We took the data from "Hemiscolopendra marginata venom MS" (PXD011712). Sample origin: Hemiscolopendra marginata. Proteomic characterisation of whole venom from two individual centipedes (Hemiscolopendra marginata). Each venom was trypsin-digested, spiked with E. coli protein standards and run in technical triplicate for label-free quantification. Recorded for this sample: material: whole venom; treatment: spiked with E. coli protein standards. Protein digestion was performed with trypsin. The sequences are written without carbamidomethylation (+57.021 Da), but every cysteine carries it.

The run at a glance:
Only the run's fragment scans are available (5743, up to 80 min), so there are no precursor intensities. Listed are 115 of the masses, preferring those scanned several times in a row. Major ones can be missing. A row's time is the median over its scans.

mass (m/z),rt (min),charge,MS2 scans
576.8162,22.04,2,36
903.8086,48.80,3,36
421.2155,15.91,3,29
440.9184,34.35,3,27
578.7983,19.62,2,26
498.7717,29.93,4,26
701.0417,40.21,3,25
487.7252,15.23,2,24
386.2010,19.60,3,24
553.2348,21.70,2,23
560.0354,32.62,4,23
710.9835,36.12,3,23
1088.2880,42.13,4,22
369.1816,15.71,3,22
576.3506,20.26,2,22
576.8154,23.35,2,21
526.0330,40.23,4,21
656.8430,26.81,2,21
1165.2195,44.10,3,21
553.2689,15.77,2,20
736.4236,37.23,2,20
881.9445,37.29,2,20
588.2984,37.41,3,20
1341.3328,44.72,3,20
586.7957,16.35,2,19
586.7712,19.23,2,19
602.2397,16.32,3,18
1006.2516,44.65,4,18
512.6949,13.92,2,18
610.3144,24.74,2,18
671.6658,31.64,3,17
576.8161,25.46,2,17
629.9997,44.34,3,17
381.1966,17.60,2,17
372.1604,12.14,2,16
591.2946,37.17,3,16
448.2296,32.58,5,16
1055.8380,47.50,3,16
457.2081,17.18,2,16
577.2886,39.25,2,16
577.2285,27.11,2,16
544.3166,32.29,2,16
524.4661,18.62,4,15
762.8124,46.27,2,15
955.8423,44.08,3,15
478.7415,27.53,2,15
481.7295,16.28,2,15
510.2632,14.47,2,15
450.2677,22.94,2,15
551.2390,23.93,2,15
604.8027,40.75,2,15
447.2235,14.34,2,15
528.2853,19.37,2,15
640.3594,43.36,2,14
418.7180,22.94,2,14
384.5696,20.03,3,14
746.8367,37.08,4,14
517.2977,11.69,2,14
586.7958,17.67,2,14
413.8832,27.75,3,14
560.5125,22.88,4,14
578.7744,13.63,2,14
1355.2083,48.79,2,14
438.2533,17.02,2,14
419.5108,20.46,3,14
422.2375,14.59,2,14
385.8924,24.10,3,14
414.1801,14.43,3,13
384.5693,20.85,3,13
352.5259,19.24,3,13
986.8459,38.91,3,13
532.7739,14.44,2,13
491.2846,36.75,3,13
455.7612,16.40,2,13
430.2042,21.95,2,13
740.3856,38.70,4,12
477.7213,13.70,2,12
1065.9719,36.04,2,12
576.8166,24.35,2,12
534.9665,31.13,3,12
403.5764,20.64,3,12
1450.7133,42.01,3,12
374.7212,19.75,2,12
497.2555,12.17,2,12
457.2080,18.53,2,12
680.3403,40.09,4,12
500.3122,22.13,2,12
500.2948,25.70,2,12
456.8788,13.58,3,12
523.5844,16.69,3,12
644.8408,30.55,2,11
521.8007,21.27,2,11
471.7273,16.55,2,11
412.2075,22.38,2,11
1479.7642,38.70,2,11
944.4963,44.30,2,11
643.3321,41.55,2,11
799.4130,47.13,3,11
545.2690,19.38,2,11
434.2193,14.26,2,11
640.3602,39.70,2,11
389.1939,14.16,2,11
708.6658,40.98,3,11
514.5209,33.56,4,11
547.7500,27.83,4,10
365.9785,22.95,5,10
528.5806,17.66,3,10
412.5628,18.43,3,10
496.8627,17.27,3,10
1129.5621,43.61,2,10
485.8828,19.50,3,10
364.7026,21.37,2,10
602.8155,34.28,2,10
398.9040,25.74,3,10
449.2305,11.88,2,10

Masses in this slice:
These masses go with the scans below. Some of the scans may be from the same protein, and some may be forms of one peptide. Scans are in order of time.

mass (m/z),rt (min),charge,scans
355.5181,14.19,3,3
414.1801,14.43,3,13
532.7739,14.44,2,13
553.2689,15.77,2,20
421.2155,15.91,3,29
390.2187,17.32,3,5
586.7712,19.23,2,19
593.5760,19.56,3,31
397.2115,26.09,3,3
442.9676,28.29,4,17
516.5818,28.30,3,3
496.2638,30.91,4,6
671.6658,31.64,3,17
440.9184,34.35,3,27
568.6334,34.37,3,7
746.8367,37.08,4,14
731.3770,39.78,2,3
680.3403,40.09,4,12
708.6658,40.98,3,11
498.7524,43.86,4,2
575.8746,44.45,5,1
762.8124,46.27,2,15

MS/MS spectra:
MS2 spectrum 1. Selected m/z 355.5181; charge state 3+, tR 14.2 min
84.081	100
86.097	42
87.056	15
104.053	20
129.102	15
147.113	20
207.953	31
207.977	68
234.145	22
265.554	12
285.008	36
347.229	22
Assigned peaks: imm K-NH3 (84.081) | imm L/I (86.097) | y2 (234.145) | y3 (347.229) | y1 (147.113) | imm M (104.053) | imm N (87.056) | y1-H2O (129.102)
Putative peptide: KAGENSMLSK
Conf.: probable, 90%
Alternative assignments: none in contention

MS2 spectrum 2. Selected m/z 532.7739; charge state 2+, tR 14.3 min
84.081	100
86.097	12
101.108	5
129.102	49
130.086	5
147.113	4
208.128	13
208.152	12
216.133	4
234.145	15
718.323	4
Assigned peaks: imm K-NH3 (84.081) | y1-H2O (129.102) | y2 (234.145) | imm L/I (86.097) | y1-NH3 (130.086) | a1 (101.108) | y1 (147.113) | y2-H2O (216.133) | b7 (718.323)
Putative peptide: KAGENSMLSK
Conf.: probable, 90%
Alternative assignments: none in contention

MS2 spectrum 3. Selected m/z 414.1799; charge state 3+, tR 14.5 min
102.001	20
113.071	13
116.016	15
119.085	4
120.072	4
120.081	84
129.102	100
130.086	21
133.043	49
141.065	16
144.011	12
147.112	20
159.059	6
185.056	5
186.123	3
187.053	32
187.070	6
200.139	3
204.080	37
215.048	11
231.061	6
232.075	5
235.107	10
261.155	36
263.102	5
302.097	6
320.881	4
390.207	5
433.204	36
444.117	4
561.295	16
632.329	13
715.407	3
Assigned peaks: y1-H2O (129.102) | imm F (120.081) | a1 (133.043) | a2 (204.080) | y3 (261.155) | y5 (433.204) | y1-NH3 (130.086) | y1 (147.112) | y6 (561.295) | y7 (632.329) | int(DF-CO) (235.107) | int(ADD) (302.097) | int(DD) (231.061) | int(AD) (187.070) | y8^2 (390.207) | b2 (232.075) | int(DF) (263.102) | b4-H2O (444.117) | y2-H2O (186.123) | int(AK) (200.139)
Putative peptide: CADDFAKGDGGK
Conf.: confident, 99%
Alternative assignments: none in contention

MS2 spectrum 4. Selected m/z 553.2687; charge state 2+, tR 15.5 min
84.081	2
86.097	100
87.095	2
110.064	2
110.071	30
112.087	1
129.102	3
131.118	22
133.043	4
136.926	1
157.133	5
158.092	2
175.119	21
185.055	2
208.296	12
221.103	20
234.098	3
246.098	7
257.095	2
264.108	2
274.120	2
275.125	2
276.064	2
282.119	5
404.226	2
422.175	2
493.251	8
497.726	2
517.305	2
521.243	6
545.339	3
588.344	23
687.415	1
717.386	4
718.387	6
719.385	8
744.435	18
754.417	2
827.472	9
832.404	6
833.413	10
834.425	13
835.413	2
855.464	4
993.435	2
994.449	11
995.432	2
Assigned peaks: imm L/I (86.097) | y1 (175.119) | y7 (832.404) | y6 (717.386) | imm C(cam) (133.043) | y4 (545.339) | y1-NH3 (158.092) | imm K-NH3 (84.081) | b2 (274.120) | imm R-NH3 (112.087)
Putative peptide: ICDGDELKR
Conf.: confident, 98%
Alternative assignments: none in contention

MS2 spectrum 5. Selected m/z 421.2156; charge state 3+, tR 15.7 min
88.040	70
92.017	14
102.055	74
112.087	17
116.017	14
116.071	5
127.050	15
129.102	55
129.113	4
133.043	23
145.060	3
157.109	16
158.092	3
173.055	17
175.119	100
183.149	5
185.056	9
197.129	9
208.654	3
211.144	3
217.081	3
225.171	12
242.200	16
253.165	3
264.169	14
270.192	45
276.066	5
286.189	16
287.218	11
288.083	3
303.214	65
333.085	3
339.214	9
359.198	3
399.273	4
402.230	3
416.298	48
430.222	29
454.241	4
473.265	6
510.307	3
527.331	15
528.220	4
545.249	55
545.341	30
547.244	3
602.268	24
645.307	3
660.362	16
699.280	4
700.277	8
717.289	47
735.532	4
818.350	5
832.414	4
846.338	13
Relative to scan 4, the neutral mass is about 156.10 Da heavier. Shared peaks include that scan's y1, y4 and y7. Moved by the same mass: scan 4's b2 to 430.222 (b3 here).
Assigned peaks: y1 (175.119) | imm E (102.055) | imm D (88.040) | y2 (303.214) | b4 (545.249) | y3 (416.298) | b2 (270.192) | y4 (545.341) | b3 (430.222) | b5 (602.268) | imm C(cam) (133.043) | imm R-NH3 (112.087) | int(DG) (173.055) | a2 (242.200) | y2-NH3 (286.189) | y5 (660.362) | y1-H2O (157.109) | y4-H2O (527.331) | y4-H2O^2 (264.169) | b7 (846.338) | b6-NH3 (700.277) | int(CD) (276.066) | a7 (818.350) | b6-H2O (699.280) | y7 (832.414) | a1 (129.113) | y3-NH3 (399.273) | b4-NH3 (528.220) | b2-NH3 (253.165) | y1-NH3 (158.092) | a3 (402.230) | int(CDG) (333.085) | y3^2 (208.654) | int(DG-CO) (145.060) | int(DGD) (288.083) | y6^2 (359.198)
Putative peptide: RICDGDELKR
Conf.: confident, 99%
Alternative assignments: none in contention

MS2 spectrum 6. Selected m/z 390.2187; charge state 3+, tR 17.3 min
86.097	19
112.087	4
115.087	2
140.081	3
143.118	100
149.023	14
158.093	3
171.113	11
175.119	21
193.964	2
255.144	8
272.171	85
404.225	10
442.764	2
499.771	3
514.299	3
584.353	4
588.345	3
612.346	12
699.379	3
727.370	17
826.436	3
Assigned peaks: a2 (143.118) | y2 (272.171) | y1 (175.119) | imm L/I (86.097) | b2 (171.113) | y2-NH3 (255.144) | imm R-NH3 (112.087) | y8^2 (499.771) | y1-NH3 (158.093) | y4 (514.299)
Putative peptide: AVDNRVIEPR
Conf.: probable, 90%
Alternative assignments: none in contention

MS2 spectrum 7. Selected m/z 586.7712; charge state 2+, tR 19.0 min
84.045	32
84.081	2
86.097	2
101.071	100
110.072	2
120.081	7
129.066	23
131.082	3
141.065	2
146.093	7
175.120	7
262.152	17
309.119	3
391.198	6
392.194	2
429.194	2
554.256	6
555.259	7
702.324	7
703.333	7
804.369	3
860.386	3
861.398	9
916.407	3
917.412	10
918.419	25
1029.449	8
Assigned peaks: a2 (101.071) | imm E-H2O (84.045) | b2 (129.066) | y2 (262.152) | imm F (120.081) | y1 (175.120) | y4 (554.256) | y3 (391.198) | y8 (916.407)
Putative peptide: GAQGGTFYESR
Conf.: confident, 99%
Alternative assignments: none in contention

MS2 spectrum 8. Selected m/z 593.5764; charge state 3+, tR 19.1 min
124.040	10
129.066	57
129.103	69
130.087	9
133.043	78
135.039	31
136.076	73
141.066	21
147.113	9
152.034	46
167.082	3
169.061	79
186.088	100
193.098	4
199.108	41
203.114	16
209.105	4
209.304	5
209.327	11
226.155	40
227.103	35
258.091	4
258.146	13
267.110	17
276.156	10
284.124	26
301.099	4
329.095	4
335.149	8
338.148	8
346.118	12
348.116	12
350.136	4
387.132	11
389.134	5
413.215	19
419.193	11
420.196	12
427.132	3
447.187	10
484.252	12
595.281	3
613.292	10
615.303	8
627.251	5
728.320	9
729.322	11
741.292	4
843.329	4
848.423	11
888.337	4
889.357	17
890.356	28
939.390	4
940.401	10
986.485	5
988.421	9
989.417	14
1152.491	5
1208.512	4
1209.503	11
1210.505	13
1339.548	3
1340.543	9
Assigned peaks: b2 (186.088) | b2-NH3 (169.061) | imm C(cam) (133.043) | imm Y (136.076) | y1-H2O (129.103) | int(PEG) (284.124) | y3 (413.215) | y2-H2O (258.146) | b3 (346.118) | y4 (484.252) | int(CPE) (387.132) | y2 (276.156) | y5 (613.292) | int(PEGY) (447.187) | y1-NH3 (130.087) | y6 (728.320) | y1 (147.113) | int(EAH) (338.148) | b3-NH3 (329.095) | int(EGY) (350.136) | y5-H2O (595.281)
Putative peptide: GQCPEGYVCDEAHEK
Conf.: confident, 99%
Alternative assignments: none in contention

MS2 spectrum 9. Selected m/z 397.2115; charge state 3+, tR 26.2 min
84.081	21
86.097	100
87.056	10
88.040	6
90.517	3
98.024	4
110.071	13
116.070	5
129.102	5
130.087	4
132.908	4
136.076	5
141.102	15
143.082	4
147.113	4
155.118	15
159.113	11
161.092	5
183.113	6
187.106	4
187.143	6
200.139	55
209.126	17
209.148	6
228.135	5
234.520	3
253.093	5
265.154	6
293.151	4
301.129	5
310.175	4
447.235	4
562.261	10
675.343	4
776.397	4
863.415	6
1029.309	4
Assigned peaks: imm L/I (86.097) | a2 (200.139) | imm K-NH3 (84.081) | imm H (110.071) | int(VS-CO) (159.113) | a1 (87.056) | y4 (562.261) | y7 (863.415) | imm D (88.040) | y1-H2O (129.102) | b2 (228.135) | imm Y (136.076) | int(HY) (301.129) | int(DH) (253.093) | y3 (447.235) | y2 (310.175) | y6 (776.397) | y1 (147.113) | y1-NH3 (130.087) | y2-NH3 (293.151) | y5 (675.343) | int(VS) (187.106)
Putative peptide: NIVSTIDHYK
Conf.: confident, 99%
Alternative assignments: none in contention

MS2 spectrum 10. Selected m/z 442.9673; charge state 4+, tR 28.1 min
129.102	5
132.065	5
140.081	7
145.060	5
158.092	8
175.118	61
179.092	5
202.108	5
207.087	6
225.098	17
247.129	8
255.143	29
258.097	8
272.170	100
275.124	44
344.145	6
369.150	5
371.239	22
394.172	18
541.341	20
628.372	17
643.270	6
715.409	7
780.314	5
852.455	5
Assigned peaks: -
Putative peptide: unidentified

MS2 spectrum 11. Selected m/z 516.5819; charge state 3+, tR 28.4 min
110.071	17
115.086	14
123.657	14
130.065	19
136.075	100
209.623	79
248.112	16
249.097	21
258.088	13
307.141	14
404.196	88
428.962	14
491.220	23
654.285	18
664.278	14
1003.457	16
Assigned peaks: imm Y (136.075) | y3 (404.196) | y4 (491.220) | b2-NH3 (249.097) | y5 (654.285) | imm H (110.071) | b2-H2O (248.112) | y2 (307.141) | b5-H2O (664.278)
Putative peptide: QHWETVLYSPCK
Conf.: probable, 90%
Alternative assignments: none in contention

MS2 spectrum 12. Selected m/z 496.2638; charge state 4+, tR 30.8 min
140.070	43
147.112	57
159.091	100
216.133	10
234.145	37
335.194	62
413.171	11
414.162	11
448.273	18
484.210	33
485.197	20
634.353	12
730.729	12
Assigned peaks: imm W (159.091) | y3 (335.194) | y1 (147.112) | y2 (234.145) | b5-H2O (484.210) | b5-NH3 (485.197) | y4 (448.273) | y5 (634.353) | b4-H2O (413.171) | b4-NH3 (414.162) | y2-H2O (216.133)
Putative peptide: QTSNAIKEKFSNWLTSK
Conf.: probable, 90%
Alternative assignments: none in contention

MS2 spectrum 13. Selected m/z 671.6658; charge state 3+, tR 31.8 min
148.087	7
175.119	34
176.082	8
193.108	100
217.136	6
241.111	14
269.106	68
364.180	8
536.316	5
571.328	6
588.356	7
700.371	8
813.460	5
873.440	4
Assigned peaks: b2 (269.106) | y1 (175.119) | a2 (241.111) | b3-H2O (364.180) | y6-NH3 (700.371) | y5 (588.356) | y5-NH3 (571.328) | y7-NH3 (813.460) | y9^2 (536.316)
Putative peptide: HMIDSNEDQIIESLGRR
Conf.: probable, 90%
Alternative assignments: none in contention

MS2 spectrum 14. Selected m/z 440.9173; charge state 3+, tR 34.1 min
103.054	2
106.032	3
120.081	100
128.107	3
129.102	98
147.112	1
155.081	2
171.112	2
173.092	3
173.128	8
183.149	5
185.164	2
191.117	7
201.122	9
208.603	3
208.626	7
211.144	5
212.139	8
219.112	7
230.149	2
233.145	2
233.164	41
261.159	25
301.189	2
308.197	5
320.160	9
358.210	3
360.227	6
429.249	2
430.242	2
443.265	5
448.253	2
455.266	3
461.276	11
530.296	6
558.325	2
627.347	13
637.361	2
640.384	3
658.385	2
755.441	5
Assigned peaks: -
Putative peptide: unassigned

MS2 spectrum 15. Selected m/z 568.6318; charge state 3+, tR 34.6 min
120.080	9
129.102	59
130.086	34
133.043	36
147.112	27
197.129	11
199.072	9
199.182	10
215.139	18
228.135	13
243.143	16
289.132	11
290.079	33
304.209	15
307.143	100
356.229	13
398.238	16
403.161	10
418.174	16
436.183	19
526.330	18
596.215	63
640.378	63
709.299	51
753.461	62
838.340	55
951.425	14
Assigned peaks: y2 (307.143) | b6 (640.378) | y4 (596.215) | b7 (753.461) | y1-H2O (129.102) | y6 (838.340) | y5 (709.299) | imm C(cam) (133.043) | y1-NH3 (130.086) | int(CE) (290.079) | y1 (147.112) | y3 (436.183) | b5 (526.330) | b2 (243.143) | y3-H2O (418.174) | int(IGIN) (398.238) | y7 (951.425) | b3 (356.229) | int(IN) (228.135) | y2-H2O (289.132) | int(EIC) (403.161)
Putative peptide: NKIGINILEICECK
Conf.: confident, 99%
Alternative assignments: none in contention

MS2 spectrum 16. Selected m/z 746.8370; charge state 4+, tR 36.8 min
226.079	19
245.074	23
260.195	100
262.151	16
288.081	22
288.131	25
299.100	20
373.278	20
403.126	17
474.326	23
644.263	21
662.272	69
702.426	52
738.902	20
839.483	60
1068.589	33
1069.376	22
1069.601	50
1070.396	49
Assigned peaks: y2 (260.195) | b6-H2O (662.272) | y7 (839.483) | y6 (702.426) | b9-NH3 (1070.396) | y9 (1068.589) | int(DE) (245.074) | y4 (474.326) | int(DDG) (288.081) | y3 (373.278)
Putative peptide: ESDGKYYDEWENDDGITQHDITLLK
Conf.: probable, 90%
Alternative assignments: none in contention

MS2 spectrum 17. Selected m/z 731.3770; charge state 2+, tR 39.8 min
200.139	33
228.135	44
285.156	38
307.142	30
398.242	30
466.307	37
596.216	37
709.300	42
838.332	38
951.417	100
Compared with scan 15, the neutral mass is about 242.13 Da lighter. Shared peaks include that scan's y2, y4, y5, y6 and y7. Moved by the same mass: scan 15's b6 to 398.242 (b4 here).
Assigned peaks: y7 (951.417) | int(IN) (228.135) | y5 (709.300) | int(GIN) (285.156) | y6 (838.332) | y4 (596.216) | int(IN-CO) (200.139) | y2 (307.142) | b4 (398.242)
Putative peptide: IGINILEICECK
Conf.: confident, 99%
Alternative assignments: none in contention

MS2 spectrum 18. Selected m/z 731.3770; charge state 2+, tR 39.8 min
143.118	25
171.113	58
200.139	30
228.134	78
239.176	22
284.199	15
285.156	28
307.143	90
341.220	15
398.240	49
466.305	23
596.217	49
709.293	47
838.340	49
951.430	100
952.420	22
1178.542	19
Same precursor as scan 17 and at about the same time. Recurring here: that scan's b4, y2, y4, y5, y6 and y7.
Assigned peaks: y7 (951.430) | y2 (307.143) | int(IN) (228.134) | b2 (171.113) | y6 (838.340) | y4 (596.217) | b4 (398.240) | y5 (709.293) | int(IN-CO) (200.139) | int(GIN) (285.156) | a2 (143.118) | y9 (1178.542) | int(INI) (341.220) | b3 (284.199)
Putative peptide: IGINILEICECK
Conf.: confident, 99%
Alternative assignments: none in contention

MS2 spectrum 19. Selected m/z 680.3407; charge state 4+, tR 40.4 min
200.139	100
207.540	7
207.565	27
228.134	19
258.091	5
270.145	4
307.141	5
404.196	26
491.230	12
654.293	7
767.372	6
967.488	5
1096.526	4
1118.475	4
Relative to scan 11, this peptide measures about 1170.61 Da heavier. Shared peaks include scan 11's y2, y3, y4 and y5.
Assigned peaks: a2 (200.139) | y3 (404.196) | b2 (228.134) | y4 (491.230) | y5 (654.293) | y6 (767.372) | y8 (967.488) | y2 (307.141) | int(PC) (258.091) | y9 (1096.526)
Putative peptide: NIVSTIDHYKQHWETVLYSPCK
Conf.: probable, 90%
Alternative assignments: none in contention

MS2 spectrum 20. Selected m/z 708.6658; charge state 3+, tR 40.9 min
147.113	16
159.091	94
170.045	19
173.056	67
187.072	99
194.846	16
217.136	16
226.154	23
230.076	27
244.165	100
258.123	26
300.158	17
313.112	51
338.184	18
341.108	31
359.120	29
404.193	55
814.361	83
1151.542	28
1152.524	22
Assigned peaks: y2 (244.165) | int(GE) (187.072) | imm W (159.091) | y6 (814.361) | b2 (173.056) | y3 (404.193) | b4-H2O (341.108) | b4 (359.120) | y9 (1151.542) | b3 (230.076) | int(AW) (258.123) | y2-H2O (226.154) | int(ISH) (338.184) | y1 (147.113)
Putative peptide: GDGEIMAWISHIHCICPK
Conf.: probable, 90%
Alternative assignments: none in contention

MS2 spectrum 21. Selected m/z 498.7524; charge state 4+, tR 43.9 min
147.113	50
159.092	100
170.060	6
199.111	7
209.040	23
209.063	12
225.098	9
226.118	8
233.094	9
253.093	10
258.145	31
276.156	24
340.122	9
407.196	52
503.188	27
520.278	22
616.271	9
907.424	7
Assigned peaks: imm W (159.092) | y3 (407.196) | y1 (147.113) | y2-H2O (258.145) | b4 (503.188) | y2 (276.156) | y4 (520.278) | int(HD) (253.093) | b2-H2O (233.094) | int(SH) (225.098) | b5 (616.271) | y7 (907.424)
Putative peptide: YSHDIIDKISNWIMEK
Conf.: probable, 90%
Alternative assignments: none in contention

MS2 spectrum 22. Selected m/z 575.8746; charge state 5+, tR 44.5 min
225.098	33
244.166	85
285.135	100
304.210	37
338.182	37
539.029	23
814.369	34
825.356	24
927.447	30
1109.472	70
Assigned peaks: b2 (285.135) | y2 (244.166) | b9 (1109.472) | int(ISH) (338.182) | y6 (814.369) | int(SH) (225.098) | y7 (927.447)
Putative peptide: FHFYRGDGEIMAWISHIHCICPK isolated at M+1
Conf.: possible, 60%
Alternative assignments: something unlisted (possible, 40%)

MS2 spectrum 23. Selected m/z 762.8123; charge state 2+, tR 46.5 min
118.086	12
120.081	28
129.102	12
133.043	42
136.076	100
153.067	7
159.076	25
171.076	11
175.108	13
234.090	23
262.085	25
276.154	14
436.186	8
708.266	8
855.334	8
Assigned peaks: imm Y (136.076) | a1 (133.043) | imm F (120.081) | int(TG) (159.076) | b2 (262.085) | a2 (234.090) | y3 (276.154) | y2 (175.108) | y1 (118.086) | b7 (855.334) | y4 (436.186) | b6 (708.266)
Putative peptide: CTMSDLFYACTGV
Conf.: confident, 99%
Alternative assignments: none in contention

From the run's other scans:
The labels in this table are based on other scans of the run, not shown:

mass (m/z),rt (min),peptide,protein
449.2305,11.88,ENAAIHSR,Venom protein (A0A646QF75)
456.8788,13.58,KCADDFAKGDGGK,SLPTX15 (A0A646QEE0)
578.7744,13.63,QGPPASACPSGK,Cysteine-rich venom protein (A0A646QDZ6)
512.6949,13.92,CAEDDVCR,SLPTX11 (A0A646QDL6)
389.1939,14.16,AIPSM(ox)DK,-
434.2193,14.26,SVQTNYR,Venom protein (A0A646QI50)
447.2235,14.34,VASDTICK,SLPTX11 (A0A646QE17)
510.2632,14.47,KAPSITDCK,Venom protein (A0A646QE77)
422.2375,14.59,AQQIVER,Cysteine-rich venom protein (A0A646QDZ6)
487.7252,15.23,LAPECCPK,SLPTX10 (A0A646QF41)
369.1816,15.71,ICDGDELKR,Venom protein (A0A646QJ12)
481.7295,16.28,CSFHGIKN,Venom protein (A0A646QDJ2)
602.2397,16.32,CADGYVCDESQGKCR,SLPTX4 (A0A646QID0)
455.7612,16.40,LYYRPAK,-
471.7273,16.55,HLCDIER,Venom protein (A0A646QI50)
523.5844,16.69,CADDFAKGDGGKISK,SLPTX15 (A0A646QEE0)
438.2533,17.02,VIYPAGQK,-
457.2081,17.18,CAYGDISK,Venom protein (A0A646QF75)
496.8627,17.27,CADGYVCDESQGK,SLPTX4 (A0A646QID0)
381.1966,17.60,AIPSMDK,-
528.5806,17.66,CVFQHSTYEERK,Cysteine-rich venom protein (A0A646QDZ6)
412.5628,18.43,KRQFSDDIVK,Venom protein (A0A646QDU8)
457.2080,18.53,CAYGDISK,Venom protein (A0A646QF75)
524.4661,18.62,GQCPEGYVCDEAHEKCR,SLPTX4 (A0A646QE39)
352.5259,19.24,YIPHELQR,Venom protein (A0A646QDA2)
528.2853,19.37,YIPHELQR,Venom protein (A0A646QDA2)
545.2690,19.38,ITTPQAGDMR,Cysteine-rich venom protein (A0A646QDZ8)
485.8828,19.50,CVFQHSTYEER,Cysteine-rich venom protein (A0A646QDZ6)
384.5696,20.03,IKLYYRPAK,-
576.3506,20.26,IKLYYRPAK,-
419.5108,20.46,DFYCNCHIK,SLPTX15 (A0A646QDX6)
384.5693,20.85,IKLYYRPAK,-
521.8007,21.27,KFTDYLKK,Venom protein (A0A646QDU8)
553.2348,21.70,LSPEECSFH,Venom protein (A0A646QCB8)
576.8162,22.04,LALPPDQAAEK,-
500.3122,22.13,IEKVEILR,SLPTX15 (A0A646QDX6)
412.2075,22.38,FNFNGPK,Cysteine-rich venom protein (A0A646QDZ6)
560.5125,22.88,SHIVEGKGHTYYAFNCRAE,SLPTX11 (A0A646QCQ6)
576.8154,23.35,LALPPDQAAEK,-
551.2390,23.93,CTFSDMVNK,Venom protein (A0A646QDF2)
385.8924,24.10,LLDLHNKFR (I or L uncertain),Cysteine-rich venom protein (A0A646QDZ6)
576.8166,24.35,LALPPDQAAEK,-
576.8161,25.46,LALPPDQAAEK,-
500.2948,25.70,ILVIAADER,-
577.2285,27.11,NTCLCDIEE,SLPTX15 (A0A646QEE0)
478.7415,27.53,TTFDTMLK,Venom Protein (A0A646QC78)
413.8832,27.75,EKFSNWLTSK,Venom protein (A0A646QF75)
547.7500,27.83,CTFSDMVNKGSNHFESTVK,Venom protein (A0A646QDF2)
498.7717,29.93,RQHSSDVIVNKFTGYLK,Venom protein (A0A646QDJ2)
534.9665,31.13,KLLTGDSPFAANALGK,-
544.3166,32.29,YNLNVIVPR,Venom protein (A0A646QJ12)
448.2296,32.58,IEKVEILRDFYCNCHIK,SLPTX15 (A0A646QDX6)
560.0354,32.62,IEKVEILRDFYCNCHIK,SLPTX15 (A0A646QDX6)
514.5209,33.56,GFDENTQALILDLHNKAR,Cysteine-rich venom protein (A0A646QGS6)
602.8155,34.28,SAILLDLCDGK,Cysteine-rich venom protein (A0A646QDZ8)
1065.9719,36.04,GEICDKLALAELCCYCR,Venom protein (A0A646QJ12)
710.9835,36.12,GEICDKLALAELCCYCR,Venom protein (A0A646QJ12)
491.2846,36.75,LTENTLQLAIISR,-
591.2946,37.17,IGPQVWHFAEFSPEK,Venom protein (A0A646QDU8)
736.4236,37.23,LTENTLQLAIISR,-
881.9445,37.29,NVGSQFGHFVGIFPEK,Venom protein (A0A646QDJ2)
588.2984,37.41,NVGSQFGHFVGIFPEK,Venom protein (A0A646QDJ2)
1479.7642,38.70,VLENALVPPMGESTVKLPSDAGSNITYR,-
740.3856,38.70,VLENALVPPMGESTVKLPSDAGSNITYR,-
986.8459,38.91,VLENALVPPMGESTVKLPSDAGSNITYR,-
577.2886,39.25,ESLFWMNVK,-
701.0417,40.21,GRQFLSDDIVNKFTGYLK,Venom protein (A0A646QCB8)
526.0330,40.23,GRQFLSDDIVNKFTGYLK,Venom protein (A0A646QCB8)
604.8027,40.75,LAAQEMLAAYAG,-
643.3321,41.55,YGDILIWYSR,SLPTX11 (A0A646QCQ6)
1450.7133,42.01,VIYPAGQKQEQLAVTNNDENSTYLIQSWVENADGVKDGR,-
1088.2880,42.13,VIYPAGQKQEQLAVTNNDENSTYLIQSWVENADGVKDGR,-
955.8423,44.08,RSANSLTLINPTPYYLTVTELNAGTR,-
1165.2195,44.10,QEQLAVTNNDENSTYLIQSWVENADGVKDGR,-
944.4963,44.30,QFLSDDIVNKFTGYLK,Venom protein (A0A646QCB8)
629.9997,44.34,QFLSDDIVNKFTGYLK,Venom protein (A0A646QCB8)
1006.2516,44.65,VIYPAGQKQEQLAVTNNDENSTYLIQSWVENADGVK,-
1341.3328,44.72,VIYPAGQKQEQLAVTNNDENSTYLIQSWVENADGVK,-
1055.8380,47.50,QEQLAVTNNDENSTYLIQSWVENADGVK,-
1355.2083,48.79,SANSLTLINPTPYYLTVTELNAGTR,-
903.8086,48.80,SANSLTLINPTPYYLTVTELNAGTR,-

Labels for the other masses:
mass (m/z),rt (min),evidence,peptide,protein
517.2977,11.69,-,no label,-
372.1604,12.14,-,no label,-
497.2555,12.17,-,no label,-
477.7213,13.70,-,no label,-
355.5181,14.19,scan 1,KAGENSMLSK,Venom protein (A0A646QJ12)
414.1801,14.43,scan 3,CADDFAKGDGGK,SLPTX15 (A0A646QEE0)
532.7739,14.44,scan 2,KAGENSMLSK,Venom protein (A0A646QJ12)
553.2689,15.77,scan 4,ICDGDELKR,Venom protein (A0A646QJ12)
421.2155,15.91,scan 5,RICDGDELKR,Venom protein (A0A646QJ12)
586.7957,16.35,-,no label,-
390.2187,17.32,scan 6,AVDNRVIEPR,Venom protein (A0A646QJ12)
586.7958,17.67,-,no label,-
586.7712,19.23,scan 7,GAQGGTFYESR,Venom protein (A0A646QF75)
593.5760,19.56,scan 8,GQCPEGYVCDEAHEK,SLPTX4 (A0A646QE39)
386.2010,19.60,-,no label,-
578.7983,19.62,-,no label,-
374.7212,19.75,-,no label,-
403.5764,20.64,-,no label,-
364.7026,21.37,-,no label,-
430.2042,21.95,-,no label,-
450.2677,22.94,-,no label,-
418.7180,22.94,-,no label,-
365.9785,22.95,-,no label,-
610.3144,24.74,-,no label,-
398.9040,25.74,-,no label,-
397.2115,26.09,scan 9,NIVSTIDHYK,SLPTX11 (A0A646QDL6)
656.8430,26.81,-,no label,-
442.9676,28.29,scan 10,no label,-
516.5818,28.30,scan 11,QHWETVLYSPCK,SLPTX11 (A0A646QDL6)
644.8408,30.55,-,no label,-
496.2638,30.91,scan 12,QTSNAIKEKFSNWLTSK,Venom protein (A0A646QF75)
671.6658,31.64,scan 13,HMIDSNEDQIIESLGRR,SLPTX11 (A0A646QDL6)
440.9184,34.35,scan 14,no label,-
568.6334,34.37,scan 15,NKIGINILEICECK,SLPTX11 (A0A646QDL6)
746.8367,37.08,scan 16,ESDGKYYDEWENDDGITQHDITLLK,Venom protein (A0A646QF75)
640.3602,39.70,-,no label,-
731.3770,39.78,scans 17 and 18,IGINILEICECK,SLPTX11 (A0A646QDL6)
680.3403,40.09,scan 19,NIVSTIDHYKQHWETVLYSPCK,SLPTX11 (A0A646QDL6)
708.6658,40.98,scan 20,GDGEIMAWISHIHCICPK,SLPTX11 (A0A646QDL6)
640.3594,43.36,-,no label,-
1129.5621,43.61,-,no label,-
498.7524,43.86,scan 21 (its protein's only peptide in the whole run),YSHDIIDKISNWIMEK,Venom protein (A0A646QD50) (rests on one peptide)
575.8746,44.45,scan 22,FHFYRGDGEIMAWISHIHCICPK isolated at M+1 (uncertain),"SLPTX11 (A0A646QDL6), if the peptide is right"
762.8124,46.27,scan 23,CTMSDLFYACTGV,Venom protein (A0A646QJ12)
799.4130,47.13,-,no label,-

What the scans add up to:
- Scans 1, 2, 4, 5, 6 and 23: 5 peptides of Venom protein (A0A646QJ12, Hemiscolopendra marginata). These scans cover residues 30-39, 53-62, 83-92 and 121-133 of its 133 residues.
- Scans 7, 12 and 16: 3 peptides of Venom protein (A0A646QF75, Hemiscolopendra marginata). These scans cover residues 85-109 and 140-167 of its 171 residues.
- Scans 9, 11, 13, 15, 17, 18, 19 and 20: 7 peptides of SLPTX11 (A0A646QDL6, Hemiscolopendra marginata). These scans cover residues 27-43, 62-75, 127-144 and 150-171 of its 233 residues. Scan 22 may belong here too.